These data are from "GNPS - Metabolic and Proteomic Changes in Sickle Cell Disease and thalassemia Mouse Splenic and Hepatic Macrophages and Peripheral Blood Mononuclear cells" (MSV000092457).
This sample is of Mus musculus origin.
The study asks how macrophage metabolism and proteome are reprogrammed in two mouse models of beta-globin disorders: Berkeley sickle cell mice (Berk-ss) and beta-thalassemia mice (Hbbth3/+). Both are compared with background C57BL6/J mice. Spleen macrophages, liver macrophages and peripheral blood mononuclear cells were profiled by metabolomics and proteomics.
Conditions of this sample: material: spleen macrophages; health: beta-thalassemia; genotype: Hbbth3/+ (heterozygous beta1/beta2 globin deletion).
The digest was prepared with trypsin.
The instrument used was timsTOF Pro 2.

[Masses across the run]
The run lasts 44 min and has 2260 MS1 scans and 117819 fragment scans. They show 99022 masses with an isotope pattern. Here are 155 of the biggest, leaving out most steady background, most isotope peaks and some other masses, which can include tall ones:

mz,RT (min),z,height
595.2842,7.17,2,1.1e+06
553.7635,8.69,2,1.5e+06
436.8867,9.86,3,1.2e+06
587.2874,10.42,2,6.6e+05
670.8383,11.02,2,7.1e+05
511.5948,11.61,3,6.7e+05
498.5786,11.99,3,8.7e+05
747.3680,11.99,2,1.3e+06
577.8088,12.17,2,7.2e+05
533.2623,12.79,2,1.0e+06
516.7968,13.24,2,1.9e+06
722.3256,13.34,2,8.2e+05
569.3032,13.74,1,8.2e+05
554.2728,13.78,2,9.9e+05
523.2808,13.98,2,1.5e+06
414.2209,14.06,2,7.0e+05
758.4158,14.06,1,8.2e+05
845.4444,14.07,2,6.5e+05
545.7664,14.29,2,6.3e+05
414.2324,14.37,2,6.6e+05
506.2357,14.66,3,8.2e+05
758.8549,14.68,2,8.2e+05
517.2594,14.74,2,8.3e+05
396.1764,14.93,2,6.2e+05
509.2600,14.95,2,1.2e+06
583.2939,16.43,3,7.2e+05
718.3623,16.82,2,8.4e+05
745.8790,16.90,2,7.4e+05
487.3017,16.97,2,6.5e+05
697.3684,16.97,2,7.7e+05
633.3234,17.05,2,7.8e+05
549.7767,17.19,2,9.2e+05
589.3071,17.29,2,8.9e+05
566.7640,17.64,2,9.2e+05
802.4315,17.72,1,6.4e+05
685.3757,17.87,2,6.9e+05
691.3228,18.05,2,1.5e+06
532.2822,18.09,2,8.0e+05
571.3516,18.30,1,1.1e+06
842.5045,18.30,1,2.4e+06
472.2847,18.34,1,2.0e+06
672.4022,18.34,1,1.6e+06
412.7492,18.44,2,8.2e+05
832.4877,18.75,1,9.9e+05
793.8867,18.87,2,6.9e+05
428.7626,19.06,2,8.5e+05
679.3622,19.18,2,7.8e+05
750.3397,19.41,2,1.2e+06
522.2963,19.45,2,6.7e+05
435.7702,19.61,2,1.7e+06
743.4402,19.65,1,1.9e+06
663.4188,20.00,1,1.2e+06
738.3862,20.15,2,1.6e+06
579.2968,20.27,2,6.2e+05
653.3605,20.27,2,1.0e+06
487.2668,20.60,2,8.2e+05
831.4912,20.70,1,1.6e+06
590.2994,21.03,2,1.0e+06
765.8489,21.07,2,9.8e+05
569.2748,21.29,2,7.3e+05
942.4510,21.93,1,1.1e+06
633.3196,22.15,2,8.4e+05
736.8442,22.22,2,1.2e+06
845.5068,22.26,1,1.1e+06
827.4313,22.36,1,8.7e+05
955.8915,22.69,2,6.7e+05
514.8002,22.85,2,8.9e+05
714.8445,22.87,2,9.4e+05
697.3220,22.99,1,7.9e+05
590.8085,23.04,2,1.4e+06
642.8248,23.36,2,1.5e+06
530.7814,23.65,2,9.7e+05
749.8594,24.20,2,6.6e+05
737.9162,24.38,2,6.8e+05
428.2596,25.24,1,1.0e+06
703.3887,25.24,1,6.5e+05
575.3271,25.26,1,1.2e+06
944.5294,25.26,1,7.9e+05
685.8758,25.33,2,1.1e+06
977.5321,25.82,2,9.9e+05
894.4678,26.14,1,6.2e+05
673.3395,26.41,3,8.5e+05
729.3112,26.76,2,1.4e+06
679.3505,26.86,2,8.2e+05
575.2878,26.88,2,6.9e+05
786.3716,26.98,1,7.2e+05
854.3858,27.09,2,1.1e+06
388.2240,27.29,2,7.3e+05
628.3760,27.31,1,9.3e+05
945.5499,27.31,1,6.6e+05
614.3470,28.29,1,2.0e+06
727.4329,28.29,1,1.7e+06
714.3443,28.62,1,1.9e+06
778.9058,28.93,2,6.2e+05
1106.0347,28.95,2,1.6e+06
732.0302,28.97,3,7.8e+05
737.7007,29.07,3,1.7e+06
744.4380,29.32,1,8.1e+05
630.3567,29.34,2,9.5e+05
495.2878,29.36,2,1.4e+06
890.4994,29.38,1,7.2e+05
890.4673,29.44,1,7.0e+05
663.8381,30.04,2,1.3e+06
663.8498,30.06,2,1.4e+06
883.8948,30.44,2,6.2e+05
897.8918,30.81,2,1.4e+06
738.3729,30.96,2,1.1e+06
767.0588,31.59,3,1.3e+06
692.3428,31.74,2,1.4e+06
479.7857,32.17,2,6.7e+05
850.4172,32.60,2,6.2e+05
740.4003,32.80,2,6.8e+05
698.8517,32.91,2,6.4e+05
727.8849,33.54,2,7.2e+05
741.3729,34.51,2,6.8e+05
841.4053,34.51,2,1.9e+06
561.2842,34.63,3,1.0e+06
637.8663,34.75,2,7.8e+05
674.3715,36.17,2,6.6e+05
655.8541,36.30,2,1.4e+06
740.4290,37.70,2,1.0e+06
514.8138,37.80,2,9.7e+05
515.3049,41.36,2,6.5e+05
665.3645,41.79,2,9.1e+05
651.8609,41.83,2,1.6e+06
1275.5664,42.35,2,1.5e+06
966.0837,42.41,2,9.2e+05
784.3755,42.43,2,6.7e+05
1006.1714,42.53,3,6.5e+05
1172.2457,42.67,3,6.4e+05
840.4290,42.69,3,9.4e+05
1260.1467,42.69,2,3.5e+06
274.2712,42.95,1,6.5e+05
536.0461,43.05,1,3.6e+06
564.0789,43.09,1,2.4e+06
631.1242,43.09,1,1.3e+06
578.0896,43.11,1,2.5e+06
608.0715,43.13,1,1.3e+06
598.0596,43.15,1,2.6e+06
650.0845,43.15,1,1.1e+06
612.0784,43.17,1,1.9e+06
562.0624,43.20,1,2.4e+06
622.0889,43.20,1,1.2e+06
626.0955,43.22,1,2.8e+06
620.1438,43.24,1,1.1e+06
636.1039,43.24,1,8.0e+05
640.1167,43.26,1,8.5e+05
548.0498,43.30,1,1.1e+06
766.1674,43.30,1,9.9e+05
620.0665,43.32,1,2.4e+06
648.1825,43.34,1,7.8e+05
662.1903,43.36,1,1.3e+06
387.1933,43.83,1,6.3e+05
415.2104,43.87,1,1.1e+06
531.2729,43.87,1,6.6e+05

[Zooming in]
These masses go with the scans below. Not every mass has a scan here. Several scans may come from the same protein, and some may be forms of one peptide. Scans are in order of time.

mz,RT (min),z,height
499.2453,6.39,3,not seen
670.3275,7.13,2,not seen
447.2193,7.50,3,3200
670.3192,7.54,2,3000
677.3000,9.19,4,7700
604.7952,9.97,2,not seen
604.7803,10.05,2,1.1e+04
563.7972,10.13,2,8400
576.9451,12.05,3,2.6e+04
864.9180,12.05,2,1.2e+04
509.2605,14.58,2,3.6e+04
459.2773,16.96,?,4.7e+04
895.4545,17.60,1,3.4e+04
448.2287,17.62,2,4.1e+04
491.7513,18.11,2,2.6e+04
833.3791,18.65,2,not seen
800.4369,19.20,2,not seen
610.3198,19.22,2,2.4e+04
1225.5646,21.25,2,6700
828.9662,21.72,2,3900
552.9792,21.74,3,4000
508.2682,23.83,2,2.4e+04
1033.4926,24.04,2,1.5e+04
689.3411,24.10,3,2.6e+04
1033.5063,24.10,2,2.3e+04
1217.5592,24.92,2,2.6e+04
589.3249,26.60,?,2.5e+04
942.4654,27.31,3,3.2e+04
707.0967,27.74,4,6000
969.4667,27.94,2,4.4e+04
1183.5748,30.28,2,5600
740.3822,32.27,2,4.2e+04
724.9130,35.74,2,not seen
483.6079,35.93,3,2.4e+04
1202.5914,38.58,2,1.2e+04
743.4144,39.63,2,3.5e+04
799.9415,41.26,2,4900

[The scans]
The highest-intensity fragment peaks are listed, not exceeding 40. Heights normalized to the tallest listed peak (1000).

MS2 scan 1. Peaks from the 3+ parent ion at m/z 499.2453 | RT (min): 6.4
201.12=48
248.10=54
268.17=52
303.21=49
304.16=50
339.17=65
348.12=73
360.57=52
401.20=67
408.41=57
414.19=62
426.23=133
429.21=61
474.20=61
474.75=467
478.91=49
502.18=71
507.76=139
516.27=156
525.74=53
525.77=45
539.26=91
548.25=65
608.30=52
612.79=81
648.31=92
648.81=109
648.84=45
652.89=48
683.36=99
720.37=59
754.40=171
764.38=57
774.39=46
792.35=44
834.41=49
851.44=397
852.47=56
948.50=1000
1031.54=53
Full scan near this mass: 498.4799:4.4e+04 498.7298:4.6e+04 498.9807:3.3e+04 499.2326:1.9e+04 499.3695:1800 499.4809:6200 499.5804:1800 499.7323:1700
Annotation: 201.12 b2, 303.21 y2, 348.12 internal AEM(ox), 401.20 b4, 426.23 y7(2+), 474.75 y8(2+), 539.26 y9-H2O(2+), 548.25 b5, 612.79 y10(2+), 648.31 y11(2+), 648.81 y11(2+) isotope, 683.36 y5, 754.40 y6, 834.41 y7-NH3, 851.44 y7, 948.50 y8, 1031.54 y9-CH4SO
Peptide matches:
1. TVAEM(ox)PPAQDHKR	confident, 99%
Protein: Trifunctional purine biosynthetic protein adenosine-3 (Gart, Q64737)

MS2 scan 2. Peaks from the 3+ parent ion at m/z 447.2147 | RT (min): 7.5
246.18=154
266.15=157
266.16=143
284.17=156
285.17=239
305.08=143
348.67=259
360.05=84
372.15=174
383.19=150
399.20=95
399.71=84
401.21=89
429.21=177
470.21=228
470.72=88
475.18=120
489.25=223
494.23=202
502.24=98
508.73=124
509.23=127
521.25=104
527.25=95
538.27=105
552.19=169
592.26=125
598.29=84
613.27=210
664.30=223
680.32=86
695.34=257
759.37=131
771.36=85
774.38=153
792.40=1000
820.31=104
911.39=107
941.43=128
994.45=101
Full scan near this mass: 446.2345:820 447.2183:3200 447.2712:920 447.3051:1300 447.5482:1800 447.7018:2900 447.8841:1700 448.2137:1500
Relative to scan 1, this peptide measures about 156.09 Da lighter. Shared peaks include scan 1's b4. Moved by the same mass: that scan's y6 to 598.29 (y5 here), y7 to 695.34 (y6 here), y8 to 792.40 (y7 here).
Annotation: 266.15 internal PPA, 284.17 y2, 383.19 b4-H2O, 399.20 y3, 401.21 b4, 509.23 internal PPAQD, 527.25 y4, 598.29 y5, 695.34 y6, 774.38 y7-H2O, 792.40 y7, 941.43 b9
Peptide matches:
1. TVAEM(ox)PPAQDHK	confident, 99%
Protein: Trifunctional purine biosynthetic protein adenosine-3 (Gart, Q64737)

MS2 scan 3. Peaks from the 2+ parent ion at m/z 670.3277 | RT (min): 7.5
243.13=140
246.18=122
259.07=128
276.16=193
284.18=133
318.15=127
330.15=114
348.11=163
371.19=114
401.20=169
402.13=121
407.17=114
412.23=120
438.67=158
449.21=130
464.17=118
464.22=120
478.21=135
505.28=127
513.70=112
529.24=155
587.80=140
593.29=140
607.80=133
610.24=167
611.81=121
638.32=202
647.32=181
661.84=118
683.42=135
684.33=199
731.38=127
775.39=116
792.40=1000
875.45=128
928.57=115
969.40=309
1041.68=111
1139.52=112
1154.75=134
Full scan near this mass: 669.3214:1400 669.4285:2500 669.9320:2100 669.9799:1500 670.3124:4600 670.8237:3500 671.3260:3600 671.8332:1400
The same neutral mass as scan 2, in a different charge state and at about the same time. The peaks in common include scan 2's b4, y2 and y7.
Annotation: 284.18 y2, 401.20 b4, 638.32 parent-CH4SO(2+), 775.39 y7-NH3, 792.40 y7, 1139.52 y10
Peptide matches:
1. TVAEM(ox)PPAQDHK	probable, 90%
Protein: Trifunctional purine biosynthetic protein adenosine-3 (Gart, Q64737)

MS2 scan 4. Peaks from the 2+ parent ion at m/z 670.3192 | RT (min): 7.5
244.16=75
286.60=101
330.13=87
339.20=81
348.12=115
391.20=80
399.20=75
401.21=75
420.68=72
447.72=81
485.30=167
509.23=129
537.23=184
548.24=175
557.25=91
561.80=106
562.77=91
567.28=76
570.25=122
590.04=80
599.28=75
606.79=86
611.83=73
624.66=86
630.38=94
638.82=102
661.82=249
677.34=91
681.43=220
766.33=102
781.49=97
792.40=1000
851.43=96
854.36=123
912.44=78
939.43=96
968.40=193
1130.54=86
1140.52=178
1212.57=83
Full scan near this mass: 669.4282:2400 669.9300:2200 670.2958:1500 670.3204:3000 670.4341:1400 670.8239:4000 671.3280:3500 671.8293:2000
The same neutral mass as scan 2, at another charge and at about the same time. The peaks in common include that scan's b4, y3 and y7.
Annotation: 244.16 a3, 399.20 y3, 401.21 b4, 548.24 b5, 677.34 y6-H2O, 792.40 y7, 939.43 y8
Peptide matches:
1. TVAEM(ox)PPAQDHK	probable, 90%
Protein: Trifunctional purine biosynthetic protein adenosine-3 (Gart, Q64737)

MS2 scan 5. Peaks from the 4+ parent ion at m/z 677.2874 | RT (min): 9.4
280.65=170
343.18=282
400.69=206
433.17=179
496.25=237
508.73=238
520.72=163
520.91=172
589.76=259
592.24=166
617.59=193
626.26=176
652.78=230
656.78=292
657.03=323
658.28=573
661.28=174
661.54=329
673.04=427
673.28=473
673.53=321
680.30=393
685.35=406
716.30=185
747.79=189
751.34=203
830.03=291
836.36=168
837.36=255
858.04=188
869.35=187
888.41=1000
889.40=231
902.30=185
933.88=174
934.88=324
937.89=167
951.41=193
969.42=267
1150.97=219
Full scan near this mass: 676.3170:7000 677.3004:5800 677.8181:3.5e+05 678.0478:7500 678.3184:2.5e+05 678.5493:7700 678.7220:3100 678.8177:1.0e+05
Annotation: 343.18 y5(2+), 400.69 y6(2+), 496.25 b5, 508.73 y8(2+), 673.04 parent-NH3(4+), 673.28 parent-NH3(4+) isotope, 673.53 parent-NH3(4+) 2nd isotope, 680.30 b7-H2O, 685.35 y5, 747.79 y12(2+), 751.34 b8-H2O, 869.35 y14(2+), 933.88 y15(2+), 951.41 b10-H2O, 969.42 b10
Peptide matches:
1. HSLASDSAAEDKDSM(ox)ETDDC(cam)PRPR	probable, 90%
Protein: Nucleoporin NUP188 (Nup188, Q6ZQH8)

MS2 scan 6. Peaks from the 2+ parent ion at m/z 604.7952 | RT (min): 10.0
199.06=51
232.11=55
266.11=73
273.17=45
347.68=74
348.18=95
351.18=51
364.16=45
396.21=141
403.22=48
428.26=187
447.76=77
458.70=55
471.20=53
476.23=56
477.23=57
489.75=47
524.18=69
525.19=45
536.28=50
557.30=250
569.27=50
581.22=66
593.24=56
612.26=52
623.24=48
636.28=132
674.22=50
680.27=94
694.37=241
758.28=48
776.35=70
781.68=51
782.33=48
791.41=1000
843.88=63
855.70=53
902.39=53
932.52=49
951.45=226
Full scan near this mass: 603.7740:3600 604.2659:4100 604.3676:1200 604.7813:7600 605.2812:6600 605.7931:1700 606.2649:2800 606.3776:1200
Annotation: 347.68 y6(2+), 364.16 internal PHE, 396.21 y7(2+), 428.26 y4, 476.23 y8(2+), 557.30 y5, 569.27 y10(2+), 694.37 y6, 791.41 y7, 951.45 y8
Peptide matches:
1. ASVC(cam)PHEGVPR	confident, 99%
Protein: Hexokinase-3 (Hk3, Q3TRM8)

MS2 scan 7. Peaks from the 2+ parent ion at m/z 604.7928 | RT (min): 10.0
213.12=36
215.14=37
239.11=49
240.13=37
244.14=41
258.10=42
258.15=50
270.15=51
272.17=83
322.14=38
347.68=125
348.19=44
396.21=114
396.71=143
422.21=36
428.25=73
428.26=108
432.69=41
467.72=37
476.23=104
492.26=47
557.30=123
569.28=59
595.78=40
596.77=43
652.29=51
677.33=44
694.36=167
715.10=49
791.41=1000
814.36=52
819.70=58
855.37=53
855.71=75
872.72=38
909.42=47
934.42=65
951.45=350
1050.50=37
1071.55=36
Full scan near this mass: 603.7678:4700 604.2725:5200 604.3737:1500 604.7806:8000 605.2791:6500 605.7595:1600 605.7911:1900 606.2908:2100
The same precursor as scan 6 and at about the same time. Shared peaks include scan 6's y5, y6, y6(2+), y7, y7(2+), y8, y8(2+) and y10(2+).
Annotation: 258.15 b3, 270.15 y5-H2O(2+), 272.17 y2, 347.68 y6(2+), 396.21 y7(2+), 428.26 y4, 476.23 y8(2+), 557.30 y5, 569.28 y10(2+), 652.29 b6, 677.33 y6-NH3, 694.36 y6, 791.41 y7, 934.42 y8-NH3, 951.45 y8
Peptide matches:
1. ASVC(cam)PHEGVPR	confident, 99%
Protein: Hexokinase-3 (Hk3, Q3TRM8)

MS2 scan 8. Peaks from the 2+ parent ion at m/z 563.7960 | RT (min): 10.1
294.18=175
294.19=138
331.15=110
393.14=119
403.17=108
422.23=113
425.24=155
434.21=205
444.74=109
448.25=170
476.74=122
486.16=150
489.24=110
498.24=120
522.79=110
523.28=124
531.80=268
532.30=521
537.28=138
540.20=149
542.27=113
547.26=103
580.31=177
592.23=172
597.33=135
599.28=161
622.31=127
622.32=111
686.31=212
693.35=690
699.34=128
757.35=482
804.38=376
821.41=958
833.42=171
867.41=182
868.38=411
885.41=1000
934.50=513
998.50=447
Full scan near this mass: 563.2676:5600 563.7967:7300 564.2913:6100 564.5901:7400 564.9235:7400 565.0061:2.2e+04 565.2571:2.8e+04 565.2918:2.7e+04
Annotation: 294.18 y2, 393.14 internal ASSM(ox), 434.21 y8-H2O(2+), 531.80 parent-CH4SO(2+), 597.33 b6-H2O, 599.28 y5, 686.31 y6, 693.35 y7-CH4SO, 757.35 y7, 821.41 y8-CH4SO, 833.42 b8, 867.41 y8-H2O, 868.38 y8-NH3, 885.41 y8, 934.50 y9-CH4SO, 998.50 y9
Peptide matches:
1. KIQASSM(ox)AFK	confident, 99%
Protein: Transgelin-2 (Tagln2, Q9WVA4)

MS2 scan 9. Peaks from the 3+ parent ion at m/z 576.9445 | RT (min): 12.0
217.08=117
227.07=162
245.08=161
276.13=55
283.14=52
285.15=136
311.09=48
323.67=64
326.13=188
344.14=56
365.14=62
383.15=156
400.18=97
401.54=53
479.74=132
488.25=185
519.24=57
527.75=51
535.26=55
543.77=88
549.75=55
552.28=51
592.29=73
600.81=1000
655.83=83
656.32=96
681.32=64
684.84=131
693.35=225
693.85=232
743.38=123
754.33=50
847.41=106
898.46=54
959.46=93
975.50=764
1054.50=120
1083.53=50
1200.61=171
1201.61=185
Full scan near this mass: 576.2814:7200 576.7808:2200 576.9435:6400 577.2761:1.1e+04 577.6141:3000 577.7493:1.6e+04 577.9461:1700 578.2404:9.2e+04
Annotation: 217.08 a2, 227.07 b2-H2O, 245.08 b2, 326.13 b3-H2O, 344.14 b3, 383.15 b4-H2O, 400.18 internal DVGQ, 479.74 y8-NH3(2+), 488.25 y8(2+), 543.77 y9-NH3(2+), 552.28 y9(2+), 592.29 y10-NH3(2+), 600.81 y10(2+), 655.83 y11-H2O(2+), 684.84 y12-NH3(2+), 693.35 y12(2+), 693.85 y12(2+) isotope, 754.33 b7, 975.50 y8, 1200.61 y10, 1201.61 y10 isotope
Peptide matches:
1. EDVGQPQPGRENFQK	probable, 90%
Protein: Transgelin-2 (Tagln2, Q9WVA4)

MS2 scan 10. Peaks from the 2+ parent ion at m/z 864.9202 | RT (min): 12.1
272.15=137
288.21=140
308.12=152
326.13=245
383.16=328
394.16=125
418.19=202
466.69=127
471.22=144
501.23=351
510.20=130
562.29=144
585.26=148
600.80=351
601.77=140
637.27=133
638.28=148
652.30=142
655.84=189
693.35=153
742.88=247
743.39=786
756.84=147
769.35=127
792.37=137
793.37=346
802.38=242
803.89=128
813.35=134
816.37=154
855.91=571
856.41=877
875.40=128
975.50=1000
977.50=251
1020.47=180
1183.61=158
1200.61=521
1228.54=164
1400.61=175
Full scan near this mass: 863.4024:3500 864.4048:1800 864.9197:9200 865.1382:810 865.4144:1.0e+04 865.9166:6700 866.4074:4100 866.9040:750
Same neutral mass as scan 9, in a different charge state and at about the same time. The peaks in common include scan 9's y8, y10, y10(2+) and y12(2+).
Annotation: 326.13 b3-H2O, 383.16 b4-H2O, 600.80 y10(2+), 655.84 y11-H2O(2+), 693.35 y12(2+), 742.88 y13(2+), 855.91 parent-H2O(2+), 856.41 parent-NH3(2+), 975.50 y8, 1200.61 y10
Peptide matches:
1. EDVGQPQPGRENFQK	probable, 90%
Protein: Transgelin-2 (Tagln2, Q9WVA4)

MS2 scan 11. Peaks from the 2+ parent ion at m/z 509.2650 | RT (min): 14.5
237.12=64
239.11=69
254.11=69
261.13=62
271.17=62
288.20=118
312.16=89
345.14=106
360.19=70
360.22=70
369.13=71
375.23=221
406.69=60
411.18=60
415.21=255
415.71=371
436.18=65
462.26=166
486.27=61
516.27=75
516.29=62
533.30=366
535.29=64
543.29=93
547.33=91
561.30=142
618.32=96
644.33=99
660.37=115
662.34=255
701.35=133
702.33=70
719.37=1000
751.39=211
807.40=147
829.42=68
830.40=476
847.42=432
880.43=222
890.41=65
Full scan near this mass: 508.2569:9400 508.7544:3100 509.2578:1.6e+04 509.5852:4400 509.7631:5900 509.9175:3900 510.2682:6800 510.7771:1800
Annotation: 271.17 a3, 288.20 y2, 345.14 internal GEAS, 360.19 y7(2+), 375.23 y3, 415.21 y8-H2O(2+), 462.26 y4, 516.27 y5-NH3, 533.30 y5, 644.33 y6-H2O, 662.34 y6, 701.35 y7-H2O, 702.33 y7-NH3, 719.37 y7, 829.42 y8-H2O, 830.40 y8-NH3, 847.42 y8
Peptide matches:
1. GLQGEASSLR	confident, 99%
Protein: Hexokinase-3 (Hk3, Q3TRM8)

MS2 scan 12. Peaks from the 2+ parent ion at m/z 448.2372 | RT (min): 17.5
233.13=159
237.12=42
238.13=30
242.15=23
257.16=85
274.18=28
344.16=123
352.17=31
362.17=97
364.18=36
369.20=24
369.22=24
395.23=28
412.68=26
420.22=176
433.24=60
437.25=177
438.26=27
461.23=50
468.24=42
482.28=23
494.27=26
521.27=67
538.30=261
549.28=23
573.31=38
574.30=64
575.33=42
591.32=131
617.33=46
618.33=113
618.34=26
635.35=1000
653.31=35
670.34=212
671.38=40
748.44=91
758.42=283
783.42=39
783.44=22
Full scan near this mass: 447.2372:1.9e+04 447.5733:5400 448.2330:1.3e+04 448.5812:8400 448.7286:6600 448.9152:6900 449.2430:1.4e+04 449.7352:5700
Annotation: 233.13 a2, 257.16 y2-NH3, 274.18 y2, 362.17 internal PTY, 364.18 internal TYV, 420.22 y3-NH3, 437.25 y3, 461.23 internal PTYV, 521.27 y4-NH3, 538.30 y4, 617.33 y5-H2O, 618.33 y5-NH3, 635.35 y5, 748.44 y6
Peptide matches:
1. M(ox)LPTYVR	confident, 99%
Protein: Hexokinase-3 (Hk3, Q3TRM8) (or a close relative)

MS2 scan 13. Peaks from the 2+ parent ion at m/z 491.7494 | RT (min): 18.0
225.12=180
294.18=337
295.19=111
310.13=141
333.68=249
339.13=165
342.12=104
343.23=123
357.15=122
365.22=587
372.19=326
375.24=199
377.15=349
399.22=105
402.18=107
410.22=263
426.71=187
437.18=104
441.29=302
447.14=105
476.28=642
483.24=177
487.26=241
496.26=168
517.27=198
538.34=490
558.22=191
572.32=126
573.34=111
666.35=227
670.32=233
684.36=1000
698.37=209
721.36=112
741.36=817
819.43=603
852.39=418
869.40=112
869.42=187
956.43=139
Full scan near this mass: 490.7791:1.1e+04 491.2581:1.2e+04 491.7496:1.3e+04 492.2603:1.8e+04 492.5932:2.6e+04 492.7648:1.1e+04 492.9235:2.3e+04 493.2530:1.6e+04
Annotation: 225.12 b2-NH3, 294.18 y2, 365.22 y3, 377.15 internal ASSM, 483.24 parent-NH3(2+), 496.26 y4, 670.32 y6, 741.36 y7, 852.39 y8-NH3, 869.42 y8
Peptide matches:
1. IQASSMAFK	confident, 99%
Protein: Transgelin-2 (Tagln2, Q9WVA4)

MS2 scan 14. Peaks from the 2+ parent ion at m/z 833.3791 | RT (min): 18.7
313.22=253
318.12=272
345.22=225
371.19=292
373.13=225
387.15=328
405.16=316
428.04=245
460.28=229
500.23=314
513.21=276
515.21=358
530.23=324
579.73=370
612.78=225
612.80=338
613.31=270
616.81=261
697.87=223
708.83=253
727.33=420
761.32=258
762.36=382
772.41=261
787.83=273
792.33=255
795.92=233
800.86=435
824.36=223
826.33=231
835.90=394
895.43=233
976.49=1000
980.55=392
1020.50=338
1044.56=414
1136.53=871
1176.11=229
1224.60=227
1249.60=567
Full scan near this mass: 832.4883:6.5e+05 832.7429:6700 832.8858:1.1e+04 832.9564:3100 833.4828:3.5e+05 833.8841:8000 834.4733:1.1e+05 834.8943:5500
Annotation: 513.21 b5-NH3, 530.23 b5, 824.36 parent-H2O(2+), 976.49 y9, 1136.53 y10, 1249.60 y11
Peptide matches:
1. AAC(cam)NIC(cam)TVDSDQLAK	possible, 60%
Protein: Lysosomal-trafficking regulator (Lyst, P97412), if the peptide is right

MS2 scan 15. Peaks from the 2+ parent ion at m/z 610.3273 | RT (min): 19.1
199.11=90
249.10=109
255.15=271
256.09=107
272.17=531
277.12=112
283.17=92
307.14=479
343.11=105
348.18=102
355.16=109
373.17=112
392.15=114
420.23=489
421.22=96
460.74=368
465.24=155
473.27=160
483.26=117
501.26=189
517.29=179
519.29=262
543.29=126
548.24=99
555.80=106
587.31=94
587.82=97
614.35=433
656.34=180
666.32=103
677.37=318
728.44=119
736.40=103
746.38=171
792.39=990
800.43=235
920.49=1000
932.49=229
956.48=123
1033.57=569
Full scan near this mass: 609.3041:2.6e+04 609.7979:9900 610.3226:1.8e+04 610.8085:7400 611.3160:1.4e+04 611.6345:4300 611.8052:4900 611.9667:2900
Annotation: 272.17 a2, 307.14 y2, 420.23 y3, 460.74 y8(2+), 517.29 y9(2+), 519.29 y4, 543.29 b4, 677.37 y6, 792.39 y7, 800.43 b7, 920.49 y8, 1033.57 y9
Peptide matches:
1. WLKDGTVLC(cam)K	confident, 99%
Protein: Transgelin-2 (Tagln2, Q9WVA4)

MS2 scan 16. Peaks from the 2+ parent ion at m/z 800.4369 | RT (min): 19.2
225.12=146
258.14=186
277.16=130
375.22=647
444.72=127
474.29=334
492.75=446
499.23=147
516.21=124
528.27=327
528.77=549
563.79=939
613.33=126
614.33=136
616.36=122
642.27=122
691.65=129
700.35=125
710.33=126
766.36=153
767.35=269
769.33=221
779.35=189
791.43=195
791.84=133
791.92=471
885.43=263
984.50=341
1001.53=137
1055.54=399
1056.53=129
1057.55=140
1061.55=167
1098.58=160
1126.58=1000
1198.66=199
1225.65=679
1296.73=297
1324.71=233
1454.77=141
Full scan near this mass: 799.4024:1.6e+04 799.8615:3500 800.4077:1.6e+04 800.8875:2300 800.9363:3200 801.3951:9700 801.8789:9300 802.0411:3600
Annotation: 258.14 y2-H2O, 375.22 y3, 474.29 y4, 492.75 b10(2+), 528.27 b11(2+), 563.79 b12(2+), 613.33 b13(2+), 616.36 y6, 700.35 b6, 791.43 parent-H2O(2+), 791.92 parent-NH3(2+), 885.43 b9, 984.50 b10, 1055.54 b11, 1098.58 a12, 1126.58 b12, 1225.65 b13, 1324.71 b14
Peptide matches:
1. RAAQLC(cam)GAGVAAVVEK	probable, 90%
Protein: Hexokinase-3 (Hk3, Q3TRM8)

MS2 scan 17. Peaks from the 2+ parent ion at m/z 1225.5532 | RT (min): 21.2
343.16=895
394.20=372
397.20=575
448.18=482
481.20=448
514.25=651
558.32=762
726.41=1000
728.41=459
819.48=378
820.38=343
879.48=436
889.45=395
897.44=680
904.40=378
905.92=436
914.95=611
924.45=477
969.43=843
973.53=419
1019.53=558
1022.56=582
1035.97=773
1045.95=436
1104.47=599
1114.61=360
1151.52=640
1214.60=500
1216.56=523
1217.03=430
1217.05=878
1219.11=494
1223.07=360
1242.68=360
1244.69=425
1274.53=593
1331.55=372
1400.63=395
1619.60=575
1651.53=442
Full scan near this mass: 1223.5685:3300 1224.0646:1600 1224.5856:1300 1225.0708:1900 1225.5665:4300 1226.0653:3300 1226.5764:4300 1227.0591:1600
Annotation: 514.25 b5, 558.32 y5, 726.41 y7, 904.40 y18(2+), 1045.95 y21-H2O(2+), 1216.56 parent-H2O(2+), 1217.03 parent-NH3(2+), 1217.05 parent-H2O(2+) isotope
Peptide matches:
1. LLDGDEGPNTGGM(ox)GAYC(cam)PAPQVSK	possible, 60%
Protein: Trifunctional purine biosynthetic protein adenosine-3 (Gart, Q64737), if the peptide is right

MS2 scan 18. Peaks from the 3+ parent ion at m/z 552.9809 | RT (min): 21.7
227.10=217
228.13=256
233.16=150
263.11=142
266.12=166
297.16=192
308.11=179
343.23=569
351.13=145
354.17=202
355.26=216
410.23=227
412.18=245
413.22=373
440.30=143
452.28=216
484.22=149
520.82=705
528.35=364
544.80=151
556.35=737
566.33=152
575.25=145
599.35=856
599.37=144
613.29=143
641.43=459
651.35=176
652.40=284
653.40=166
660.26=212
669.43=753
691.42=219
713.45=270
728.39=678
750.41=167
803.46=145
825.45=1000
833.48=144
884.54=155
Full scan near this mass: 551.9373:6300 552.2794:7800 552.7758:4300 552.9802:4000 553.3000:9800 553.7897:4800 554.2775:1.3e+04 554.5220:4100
Annotation: 227.10 internal PE, 228.13 internal IN, 297.16 internal QAP, 343.23 y3, 355.26 b3, 412.18 internal PEGQ, 413.22 y8(2+), 452.28 b4-NH3, 528.35 a5, 556.35 b5, 599.35 y6, 641.43 a6, 652.40 b6-NH3, 669.43 b6, 728.39 y7, 825.45 y8
Peptide matches:
1. KLINSLYPEGQAPVK	confident, 99%
Protein: Transgelin-2 (Tagln2, Q9WVA4)

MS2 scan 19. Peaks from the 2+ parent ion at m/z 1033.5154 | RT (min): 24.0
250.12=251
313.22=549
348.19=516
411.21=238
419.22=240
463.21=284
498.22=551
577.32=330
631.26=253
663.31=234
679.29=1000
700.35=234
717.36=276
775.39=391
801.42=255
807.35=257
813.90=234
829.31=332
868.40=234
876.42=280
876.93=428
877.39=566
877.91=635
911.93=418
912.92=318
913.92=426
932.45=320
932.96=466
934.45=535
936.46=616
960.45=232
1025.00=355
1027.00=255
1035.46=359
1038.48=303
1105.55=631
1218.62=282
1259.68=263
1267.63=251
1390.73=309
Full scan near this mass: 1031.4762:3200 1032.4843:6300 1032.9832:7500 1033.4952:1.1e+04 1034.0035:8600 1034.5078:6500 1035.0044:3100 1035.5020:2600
Annotation: 313.22 b3, 348.19 y4, 463.21 y5, 679.29 y7, 807.35 y8, 868.40 y16-H2O(2+), 877.39 y16(2+), 912.92 y17(2+), 960.45 b18(2+), 1025.00 parent-NH3(2+), 1259.68 b11, 1267.63 y12
Peptide matches:
1. KLAPQC(cam)TVTFLQSEDGSGK	probable, 90%
Protein: Hexokinase-3 (Hk3, Q3TRM8)

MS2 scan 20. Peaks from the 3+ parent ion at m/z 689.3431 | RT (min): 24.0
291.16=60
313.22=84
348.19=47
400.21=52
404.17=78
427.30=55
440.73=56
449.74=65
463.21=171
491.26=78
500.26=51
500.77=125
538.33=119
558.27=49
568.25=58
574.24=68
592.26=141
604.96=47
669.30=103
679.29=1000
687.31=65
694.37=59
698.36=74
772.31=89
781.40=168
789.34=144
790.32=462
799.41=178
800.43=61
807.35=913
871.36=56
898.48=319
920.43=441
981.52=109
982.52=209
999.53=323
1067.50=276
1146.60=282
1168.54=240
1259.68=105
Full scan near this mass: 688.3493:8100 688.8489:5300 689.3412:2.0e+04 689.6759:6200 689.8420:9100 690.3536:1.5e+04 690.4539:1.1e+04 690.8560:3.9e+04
The same neutral mass as scan 19, in a different charge state and at about the same time. Shared peaks include scan 19's b3, b11, y4, y5, y7 and y8.
Annotation: 291.16 y3, 313.22 b3, 348.19 y4, 400.21 b7(2+), 404.17 y8(2+), 440.73 b8-H2O(2+), 449.74 b8(2+), 463.21 y5, 491.26 b9-H2O(2+), 500.26 b9(2+), 538.33 b5, 574.24 y6-H2O, 592.26 y6, 679.29 y7, 687.31 internal PQC(cam)TVT, 694.37 b12(2+), 698.36 b6, 781.40 b7-H2O, 789.34 y8-H2O, 790.32 y8-NH3, 799.41 b7, 807.35 y8, 898.48 b8, 920.43 y9, 981.52 b9-H2O, 999.53 b9, 1067.50 y10, 1146.60 b10, 1168.54 y11, 1259.68 b11
Peptide matches:
1. KLAPQC(cam)TVTFLQSEDGSGK	confident, 99%
Protein: Hexokinase-3 (Hk3, Q3TRM8)

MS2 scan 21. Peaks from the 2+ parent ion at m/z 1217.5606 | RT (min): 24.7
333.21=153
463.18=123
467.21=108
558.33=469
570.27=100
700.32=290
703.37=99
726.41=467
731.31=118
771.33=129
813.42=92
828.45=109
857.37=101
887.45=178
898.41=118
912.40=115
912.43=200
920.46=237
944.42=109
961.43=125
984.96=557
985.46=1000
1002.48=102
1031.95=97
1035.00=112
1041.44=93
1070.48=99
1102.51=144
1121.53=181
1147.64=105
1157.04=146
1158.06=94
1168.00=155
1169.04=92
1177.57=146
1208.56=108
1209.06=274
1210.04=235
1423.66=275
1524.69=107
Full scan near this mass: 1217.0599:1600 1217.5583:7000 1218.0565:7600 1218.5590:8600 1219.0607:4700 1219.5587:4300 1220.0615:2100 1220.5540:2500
Annotation: 333.21 y3, 558.33 y5, 700.32 b7, 726.41 y7, 1177.57 y11, 1208.56 parent-H2O(2+), 1209.06 parent-NH3(2+)
Peptide matches:
1. LLDGDEGPNTGGMGAYC(cam)PAPQVSK	possible, 60%
Protein: Trifunctional purine biosynthetic protein adenosine-3 (Gart, Q64737), if the peptide is right

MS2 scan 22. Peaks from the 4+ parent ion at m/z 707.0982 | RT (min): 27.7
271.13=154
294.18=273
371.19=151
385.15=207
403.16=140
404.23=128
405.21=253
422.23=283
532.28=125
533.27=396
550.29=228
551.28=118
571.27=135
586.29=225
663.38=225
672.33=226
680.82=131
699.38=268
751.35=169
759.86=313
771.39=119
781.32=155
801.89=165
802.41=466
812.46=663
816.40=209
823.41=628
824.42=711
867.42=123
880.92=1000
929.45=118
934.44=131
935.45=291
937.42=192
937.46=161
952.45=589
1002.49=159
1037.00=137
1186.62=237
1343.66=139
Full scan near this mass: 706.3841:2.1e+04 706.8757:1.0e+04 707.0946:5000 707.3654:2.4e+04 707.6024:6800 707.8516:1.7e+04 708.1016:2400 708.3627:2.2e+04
Annotation: 294.18 y2, 385.15 internal LEC(cam)-H2O, 403.16 internal LEC(cam), 404.23 y3-H2O, 405.21 y3-NH3, 422.23 y3, 532.28 y4-H2O, 533.27 y8(2+), 550.29 y4, 571.27 internal PSGSLE, 663.38 y5, 751.35 b15-NH3(2+), 759.86 b15(2+), 781.32 b7, 816.40 b16(2+), 823.41 y6, 880.92 b17(2+), 934.44 y7-H2O, 937.42 b9, 937.46 b18(2+), 952.45 y7
Peptide matches:
1. ASVC(cam)PHEGVPRPSGSLELEC(cam)LQQFK	probable, 90%
Protein: Hexokinase-3 (Hk3, Q3TRM8)
Probably mixed in: AGVTC(cam)IILPAENR (2+, m/z 707.38): 586.29 y5, 699.38 y6, 812.46 y7, 1186.62 y10

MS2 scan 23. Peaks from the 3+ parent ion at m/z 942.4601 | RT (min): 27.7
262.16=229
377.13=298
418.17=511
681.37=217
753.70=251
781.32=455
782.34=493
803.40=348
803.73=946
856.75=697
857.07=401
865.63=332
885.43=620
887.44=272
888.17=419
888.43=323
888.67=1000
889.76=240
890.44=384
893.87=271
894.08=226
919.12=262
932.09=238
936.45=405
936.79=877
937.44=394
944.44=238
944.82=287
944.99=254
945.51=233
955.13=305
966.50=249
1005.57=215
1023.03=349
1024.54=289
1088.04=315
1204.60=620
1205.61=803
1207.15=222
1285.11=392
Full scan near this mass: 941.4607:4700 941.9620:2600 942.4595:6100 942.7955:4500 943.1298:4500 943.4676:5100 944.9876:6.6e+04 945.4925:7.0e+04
Annotation: 418.17 b4, 781.32 b7, 856.75 y22(3+), 887.44 y15-H2O(2+), 936.45 parent-H2O(3+), 936.79 parent-NH3(3+), 937.44 b9, 944.99 y16(2+), 1023.03 y18(2+), 1204.60 y21(2+)
Peptide matches:
1. ASVC(cam)PHEGVPRPSGSLELEC(cam)LQQFK	possible, 60%
Protein: Hexokinase-3 (Hk3, Q3TRM8), if the peptide is right

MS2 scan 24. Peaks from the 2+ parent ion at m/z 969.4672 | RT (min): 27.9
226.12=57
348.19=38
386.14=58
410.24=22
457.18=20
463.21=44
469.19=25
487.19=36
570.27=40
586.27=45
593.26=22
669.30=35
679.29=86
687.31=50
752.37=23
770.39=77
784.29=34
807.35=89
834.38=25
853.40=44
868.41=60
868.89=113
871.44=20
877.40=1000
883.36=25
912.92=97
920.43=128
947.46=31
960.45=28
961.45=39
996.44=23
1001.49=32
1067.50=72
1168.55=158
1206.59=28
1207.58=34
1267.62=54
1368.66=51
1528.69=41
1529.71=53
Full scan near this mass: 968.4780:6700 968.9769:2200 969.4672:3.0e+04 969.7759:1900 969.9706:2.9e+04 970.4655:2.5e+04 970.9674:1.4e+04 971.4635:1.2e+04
Against scan 20, this peptide measures about 128.09 Da lighter. Shared peaks include scan 20's y4, y5, y7, y8, y9, y10 and y11. Shifted by that mass: that scan's b5 to 410.24 (b4 here), b6 to 570.27 (b5 here), b8 to 770.39 (b7 here), b9 to 871.44 (b8 here).
Annotation: 226.12 internal PQ, 348.19 y4, 410.24 b4, 463.21 y5, 487.19 internal PQC(cam)T, 570.27 b5, 586.27 internal PQC(cam)TV, 679.29 y7, 687.31 internal PQC(cam)TVT, 752.37 b7-H2O, 770.39 b7, 807.35 y8, 868.41 y16-H2O(2+), 868.89 y16-NH3(2+), 871.44 b8, 877.40 y16(2+), 912.92 y17(2+), 920.43 y9, 960.45 parent-H2O(2+), 1001.49 b9-NH3, 1067.50 y10, 1168.55 y11, 1267.62 y12, 1368.66 y13, 1528.69 y14, 1529.71 y14 isotope
Peptide matches:
1. LAPQC(cam)TVTFLQSEDGSGK	confident, 99%
Protein: Hexokinase-3 (Hk3, Q3TRM8)

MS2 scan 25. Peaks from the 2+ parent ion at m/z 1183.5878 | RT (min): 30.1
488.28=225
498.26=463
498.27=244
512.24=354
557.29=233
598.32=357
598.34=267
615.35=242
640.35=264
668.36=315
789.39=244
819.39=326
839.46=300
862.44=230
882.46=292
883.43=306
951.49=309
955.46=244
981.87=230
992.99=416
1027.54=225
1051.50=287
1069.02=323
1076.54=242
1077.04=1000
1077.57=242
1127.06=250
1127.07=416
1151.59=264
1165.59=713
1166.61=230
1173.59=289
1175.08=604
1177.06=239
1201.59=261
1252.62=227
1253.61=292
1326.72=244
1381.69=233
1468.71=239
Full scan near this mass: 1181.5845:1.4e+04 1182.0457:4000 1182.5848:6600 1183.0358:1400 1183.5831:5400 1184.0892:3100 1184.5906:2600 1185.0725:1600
Annotation: 498.26 y3, 512.24 b5-H2O, 668.36 y5, 789.39 y15-H2O(2+), 1076.54 y20(2+), 1165.59 y11, 1173.59 a11, 1175.08 parent-NH3(2+), 1201.59 b11, 1252.62 y12
Peptide matches:
1. DVPAFLQQSQSSGPGQAAVWHR	possible, 60%
Protein: 26S proteasome non-ATPase regulatory subunit 13 (Psmd13, Q9WVJ2), if the peptide is right

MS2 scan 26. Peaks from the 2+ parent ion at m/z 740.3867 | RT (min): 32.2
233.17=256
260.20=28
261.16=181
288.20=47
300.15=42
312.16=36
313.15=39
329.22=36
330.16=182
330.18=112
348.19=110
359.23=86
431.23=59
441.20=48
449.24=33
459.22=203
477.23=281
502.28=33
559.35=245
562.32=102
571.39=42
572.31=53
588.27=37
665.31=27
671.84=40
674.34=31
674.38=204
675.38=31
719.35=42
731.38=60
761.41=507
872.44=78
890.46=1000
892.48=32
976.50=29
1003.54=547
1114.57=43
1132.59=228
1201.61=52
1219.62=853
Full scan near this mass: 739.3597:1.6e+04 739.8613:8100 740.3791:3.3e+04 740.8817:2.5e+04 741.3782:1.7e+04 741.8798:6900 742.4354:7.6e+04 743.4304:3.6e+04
Annotation: 233.17 a2, 261.16 b2, 288.20 y2, 330.18 b3-H2O, 348.19 b3, 359.23 y3, 449.24 a4, 459.22 b4-H2O, 477.23 b4, 502.28 y9(2+), 559.35 y5, 572.31 b5-H2O, 674.38 y6, 719.35 b6, 731.38 parent-H2O(2+), 761.41 y7, 872.44 y8-H2O, 890.46 y8, 1003.54 y9, 1114.57 y10-H2O, 1132.59 y10, 1201.61 y11-H2O, 1219.62 y11
Peptide matches:
1. FLSEIESDSLALR	confident, 99%
Protein: Hexokinase-3 (Hk3, Q3TRM8)

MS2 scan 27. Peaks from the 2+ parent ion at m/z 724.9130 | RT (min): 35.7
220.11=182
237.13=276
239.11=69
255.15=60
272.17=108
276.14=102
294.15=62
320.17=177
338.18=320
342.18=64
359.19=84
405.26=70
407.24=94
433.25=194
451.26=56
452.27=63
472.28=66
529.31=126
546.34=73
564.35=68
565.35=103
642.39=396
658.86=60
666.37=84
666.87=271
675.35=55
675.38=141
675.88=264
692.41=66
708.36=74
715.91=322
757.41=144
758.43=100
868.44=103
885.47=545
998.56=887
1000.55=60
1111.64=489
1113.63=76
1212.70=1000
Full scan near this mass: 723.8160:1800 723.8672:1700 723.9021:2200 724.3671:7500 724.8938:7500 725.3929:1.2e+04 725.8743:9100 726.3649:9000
Annotation: 237.13 b2, 239.11 internal HT, 255.15 y2-NH3, 272.17 y2, 320.17 b3-H2O, 338.18 b3, 342.18 y3-NH3, 433.25 b4-H2O, 451.26 b4, 472.28 y4, 529.31 y5, 546.34 b5-H2O, 564.35 b5, 642.39 y6, 666.37 y12-H2O(2+), 666.87 y12-NH3(2+), 675.38 y12(2+), 692.41 b6, 715.91 parent-H2O(2+), 757.41 y7, 868.44 y8-NH3, 885.47 y8, 998.56 y9, 1111.64 y10, 1212.70 y11
Peptide matches:
1. VHTILQDLGLSPR	confident, 99%
Protein: Hexokinase-3 (Hk3, Q3TRM8)

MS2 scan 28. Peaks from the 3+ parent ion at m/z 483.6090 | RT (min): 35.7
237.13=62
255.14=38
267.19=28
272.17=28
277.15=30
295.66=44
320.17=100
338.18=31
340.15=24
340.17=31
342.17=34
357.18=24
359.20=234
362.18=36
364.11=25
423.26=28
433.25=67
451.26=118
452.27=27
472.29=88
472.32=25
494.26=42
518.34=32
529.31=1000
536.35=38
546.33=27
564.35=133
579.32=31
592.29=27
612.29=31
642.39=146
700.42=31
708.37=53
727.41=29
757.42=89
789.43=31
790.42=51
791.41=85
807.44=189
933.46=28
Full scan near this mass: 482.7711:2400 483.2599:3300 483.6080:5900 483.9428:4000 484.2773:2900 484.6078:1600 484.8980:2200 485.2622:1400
Same neutral mass as scan 27, in a different charge state and at about the same time. Shared peaks include that scan's b2, b4, b5, y2, y4, y5, y6 and y7.
Annotation: 237.13 b2, 255.14 y2-NH3, 272.17 y2, 342.17 y3-NH3, 359.20 y3, 433.25 b4-H2O, 451.26 b4, 472.29 y4, 529.31 y5, 536.35 a5, 546.33 b5-H2O, 564.35 b5, 642.39 y6, 757.42 y7, 789.43 b7-H2O, 790.42 b7-NH3, 807.44 b7
Peptide matches:
1. VHTILQDLGLSPR	confident, 99%
Protein: Hexokinase-3 (Hk3, Q3TRM8)

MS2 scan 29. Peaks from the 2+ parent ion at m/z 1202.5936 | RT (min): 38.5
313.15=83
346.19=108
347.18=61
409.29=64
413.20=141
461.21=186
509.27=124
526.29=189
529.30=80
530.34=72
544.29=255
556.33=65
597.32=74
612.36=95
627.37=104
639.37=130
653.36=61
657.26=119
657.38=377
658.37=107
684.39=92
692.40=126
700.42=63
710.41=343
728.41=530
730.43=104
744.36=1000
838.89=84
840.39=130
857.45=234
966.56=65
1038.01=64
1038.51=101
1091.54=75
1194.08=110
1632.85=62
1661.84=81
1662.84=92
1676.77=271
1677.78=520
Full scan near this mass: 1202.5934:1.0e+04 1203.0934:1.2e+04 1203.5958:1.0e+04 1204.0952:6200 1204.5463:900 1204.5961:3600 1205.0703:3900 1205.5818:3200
Annotation: 346.19 y4, 413.20 b4-H2O, 461.21 y5, 526.29 b5-H2O, 544.29 b5, 639.37 b6-H2O, 657.38 b6, 700.42 a7, 710.41 b7-H2O, 728.41 b7, 744.36 y8, 838.89 y16(2+), 857.45 y9, 1038.01 y20(2+), 1091.54 y11, 1194.08 parent-NH3(2+), 1676.77 y16, 1677.78 y16 isotope
Peptide matches:
1. ETVTLLAPNC(cam)DVSFIPSVDGGGR	probable, 90%
Protein: Hexokinase-3 (Hk3, Q3TRM8)

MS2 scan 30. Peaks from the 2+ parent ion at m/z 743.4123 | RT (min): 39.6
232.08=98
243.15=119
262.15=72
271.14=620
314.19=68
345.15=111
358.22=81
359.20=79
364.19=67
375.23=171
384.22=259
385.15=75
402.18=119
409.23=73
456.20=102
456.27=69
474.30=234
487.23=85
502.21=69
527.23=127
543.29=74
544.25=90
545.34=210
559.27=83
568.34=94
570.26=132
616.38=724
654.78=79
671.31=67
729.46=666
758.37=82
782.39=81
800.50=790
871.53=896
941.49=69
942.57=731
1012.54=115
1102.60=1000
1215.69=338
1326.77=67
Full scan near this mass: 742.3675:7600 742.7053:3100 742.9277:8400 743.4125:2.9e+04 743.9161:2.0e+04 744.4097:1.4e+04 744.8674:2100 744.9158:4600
Annotation: 232.08 internal C(cam)A, 243.15 a3, 262.15 y2, 271.14 b3, 375.23 y3, 384.22 b4, 402.18 internal QLC(cam), 474.30 y4, 527.23 b5-NH3, 543.29 y11-NH3(2+), 544.25 b5, 545.34 y5, 616.38 y6, 729.46 y7, 800.50 y8, 871.53 y9, 941.49 b10, 942.57 y10, 1012.54 b11, 1102.60 y11, 1215.69 y12
Peptide matches:
1. AAQLC(cam)AAALAAVLSR	confident, 99%
Protein: Hexokinase-3 (Hk3, Q3TRM8)

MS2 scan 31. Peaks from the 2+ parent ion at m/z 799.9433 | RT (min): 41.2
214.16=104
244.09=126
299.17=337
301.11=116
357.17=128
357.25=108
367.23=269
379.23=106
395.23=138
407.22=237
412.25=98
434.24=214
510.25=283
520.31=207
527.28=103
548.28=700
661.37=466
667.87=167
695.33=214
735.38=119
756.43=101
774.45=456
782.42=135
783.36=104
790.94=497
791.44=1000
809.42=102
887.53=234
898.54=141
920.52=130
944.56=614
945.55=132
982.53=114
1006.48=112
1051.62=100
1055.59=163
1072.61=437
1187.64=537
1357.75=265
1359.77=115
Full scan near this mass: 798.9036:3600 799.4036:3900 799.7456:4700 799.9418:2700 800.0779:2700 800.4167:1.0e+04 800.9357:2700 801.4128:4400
Annotation: 214.16 a2, 244.09 internal DQ, 299.17 b3, 301.11 internal DQG, 395.23 b4-NH3, 412.25 b4, 434.24 y3, 510.25 b5-NH3, 527.28 b5, 548.28 y4, 661.37 y5, 695.33 b7-NH3, 756.43 y6-H2O, 774.45 y6, 790.94 parent-H2O(2+), 791.44 parent-NH3(2+), 887.53 y7, 920.52 b9-H2O, 944.56 y8, 1051.62 b10, 1055.59 y9-NH3, 1072.61 y9, 1187.64 y10, 1357.75 y12
Peptide matches:
1. QLGLDQGILLNWTK	confident, 99%
Protein: Hexokinase-3 (Hk3, Q3TRM8)

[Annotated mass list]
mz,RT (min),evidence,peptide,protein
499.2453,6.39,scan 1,TVAEM(ox)PPAQDHKR,Gart
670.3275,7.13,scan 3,TVAEM(ox)PPAQDHK,Gart
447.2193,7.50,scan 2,TVAEM(ox)PPAQDHK,Gart
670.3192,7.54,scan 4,TVAEM(ox)PPAQDHK,Gart
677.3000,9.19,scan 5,HSLASDSAAEDKDSM(ox)ETDDC(cam)PRPR,Nup188
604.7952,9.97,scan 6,ASVC(cam)PHEGVPR,Hk3
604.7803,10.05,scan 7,ASVC(cam)PHEGVPR,Hk3
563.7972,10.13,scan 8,KIQASSM(ox)AFK,Tagln2
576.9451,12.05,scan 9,EDVGQPQPGRENFQK,Tagln2
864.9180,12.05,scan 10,EDVGQPQPGRENFQK,Tagln2
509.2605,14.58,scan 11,GLQGEASSLR,Hk3
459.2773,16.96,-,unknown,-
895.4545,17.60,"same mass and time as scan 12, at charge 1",M(ox)LPTYVR,Hk3 (or a close relative)
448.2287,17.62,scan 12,M(ox)LPTYVR,Hk3 (or a close relative)
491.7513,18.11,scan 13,IQASSMAFK,Tagln2
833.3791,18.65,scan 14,AAC(cam)NIC(cam)TVDSDQLAK (uncertain),"Lyst, if the peptide is right"
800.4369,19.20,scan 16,RAAQLC(cam)GAGVAAVVEK,Hk3
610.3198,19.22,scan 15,WLKDGTVLC(cam)K,Tagln2
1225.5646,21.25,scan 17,LLDGDEGPNTGGM(ox)GAYC(cam)PAPQVSK (uncertain),"Gart, if the peptide is right"
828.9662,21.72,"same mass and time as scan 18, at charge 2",KLINSLYPEGQAPVK,Tagln2
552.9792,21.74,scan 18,KLINSLYPEGQAPVK,Tagln2
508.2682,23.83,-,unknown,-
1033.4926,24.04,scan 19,KLAPQC(cam)TVTFLQSEDGSGK,Hk3
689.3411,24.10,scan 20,KLAPQC(cam)TVTFLQSEDGSGK,Hk3
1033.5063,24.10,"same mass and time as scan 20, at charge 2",KLAPQC(cam)TVTFLQSEDGSGK,Hk3
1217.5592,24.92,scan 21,LLDGDEGPNTGGMGAYC(cam)PAPQVSK (uncertain),"Gart, if the peptide is right"
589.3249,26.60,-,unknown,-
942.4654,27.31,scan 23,ASVC(cam)PHEGVPRPSGSLELEC(cam)LQQFK (uncertain),"Hk3, if the peptide is right"
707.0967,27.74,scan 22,ASVC(cam)PHEGVPRPSGSLELEC(cam)LQQFK,Hk3
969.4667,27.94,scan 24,LAPQC(cam)TVTFLQSEDGSGK,Hk3
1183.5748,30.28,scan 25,DVPAFLQQSQSSGPGQAAVWHR (uncertain),"Psmd13, if the peptide is right"
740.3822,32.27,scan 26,FLSEIESDSLALR,Hk3
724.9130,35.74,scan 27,VHTILQDLGLSPR,Hk3
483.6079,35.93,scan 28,VHTILQDLGLSPR,Hk3
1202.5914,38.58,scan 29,ETVTLLAPNC(cam)DVSFIPSVDGGGR,Hk3
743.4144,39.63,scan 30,AAQLC(cam)AAALAAVLSR,Hk3
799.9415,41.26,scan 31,QLGLDQGILLNWTK,Hk3

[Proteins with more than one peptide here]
- Scans 1, 2, 3 and 4: 2 peptides of Trifunctional purine biosynthetic protein adenosine-3 (Gart, Q64737). These scans cover residues 208-220 of its 1010 residues. Scans 17 and 21 may belong here too.
- Scans 6, 7, 11, 12, 16, 19, 20, 22, 24, 26, 27, 28, 29, 30 and 31: 12 peptides of Hexokinase-3 (Hk3, Q3TRM8). These scans cover residues 15-39, 72-78, 363-375, 393-407, 440-462, 509-518, 613-626, 791-803, 834-849 and 886-904 of its 922 residues. 1 of the peptides could also come from a close relative. Scan 23 may belong here too.
- Scans 8, 9, 10, 13, 15 and 18: 5 peptides of Transgelin-2 (Tagln2, Q9WVA4). These scans cover residues 40-88 of its 199 residues.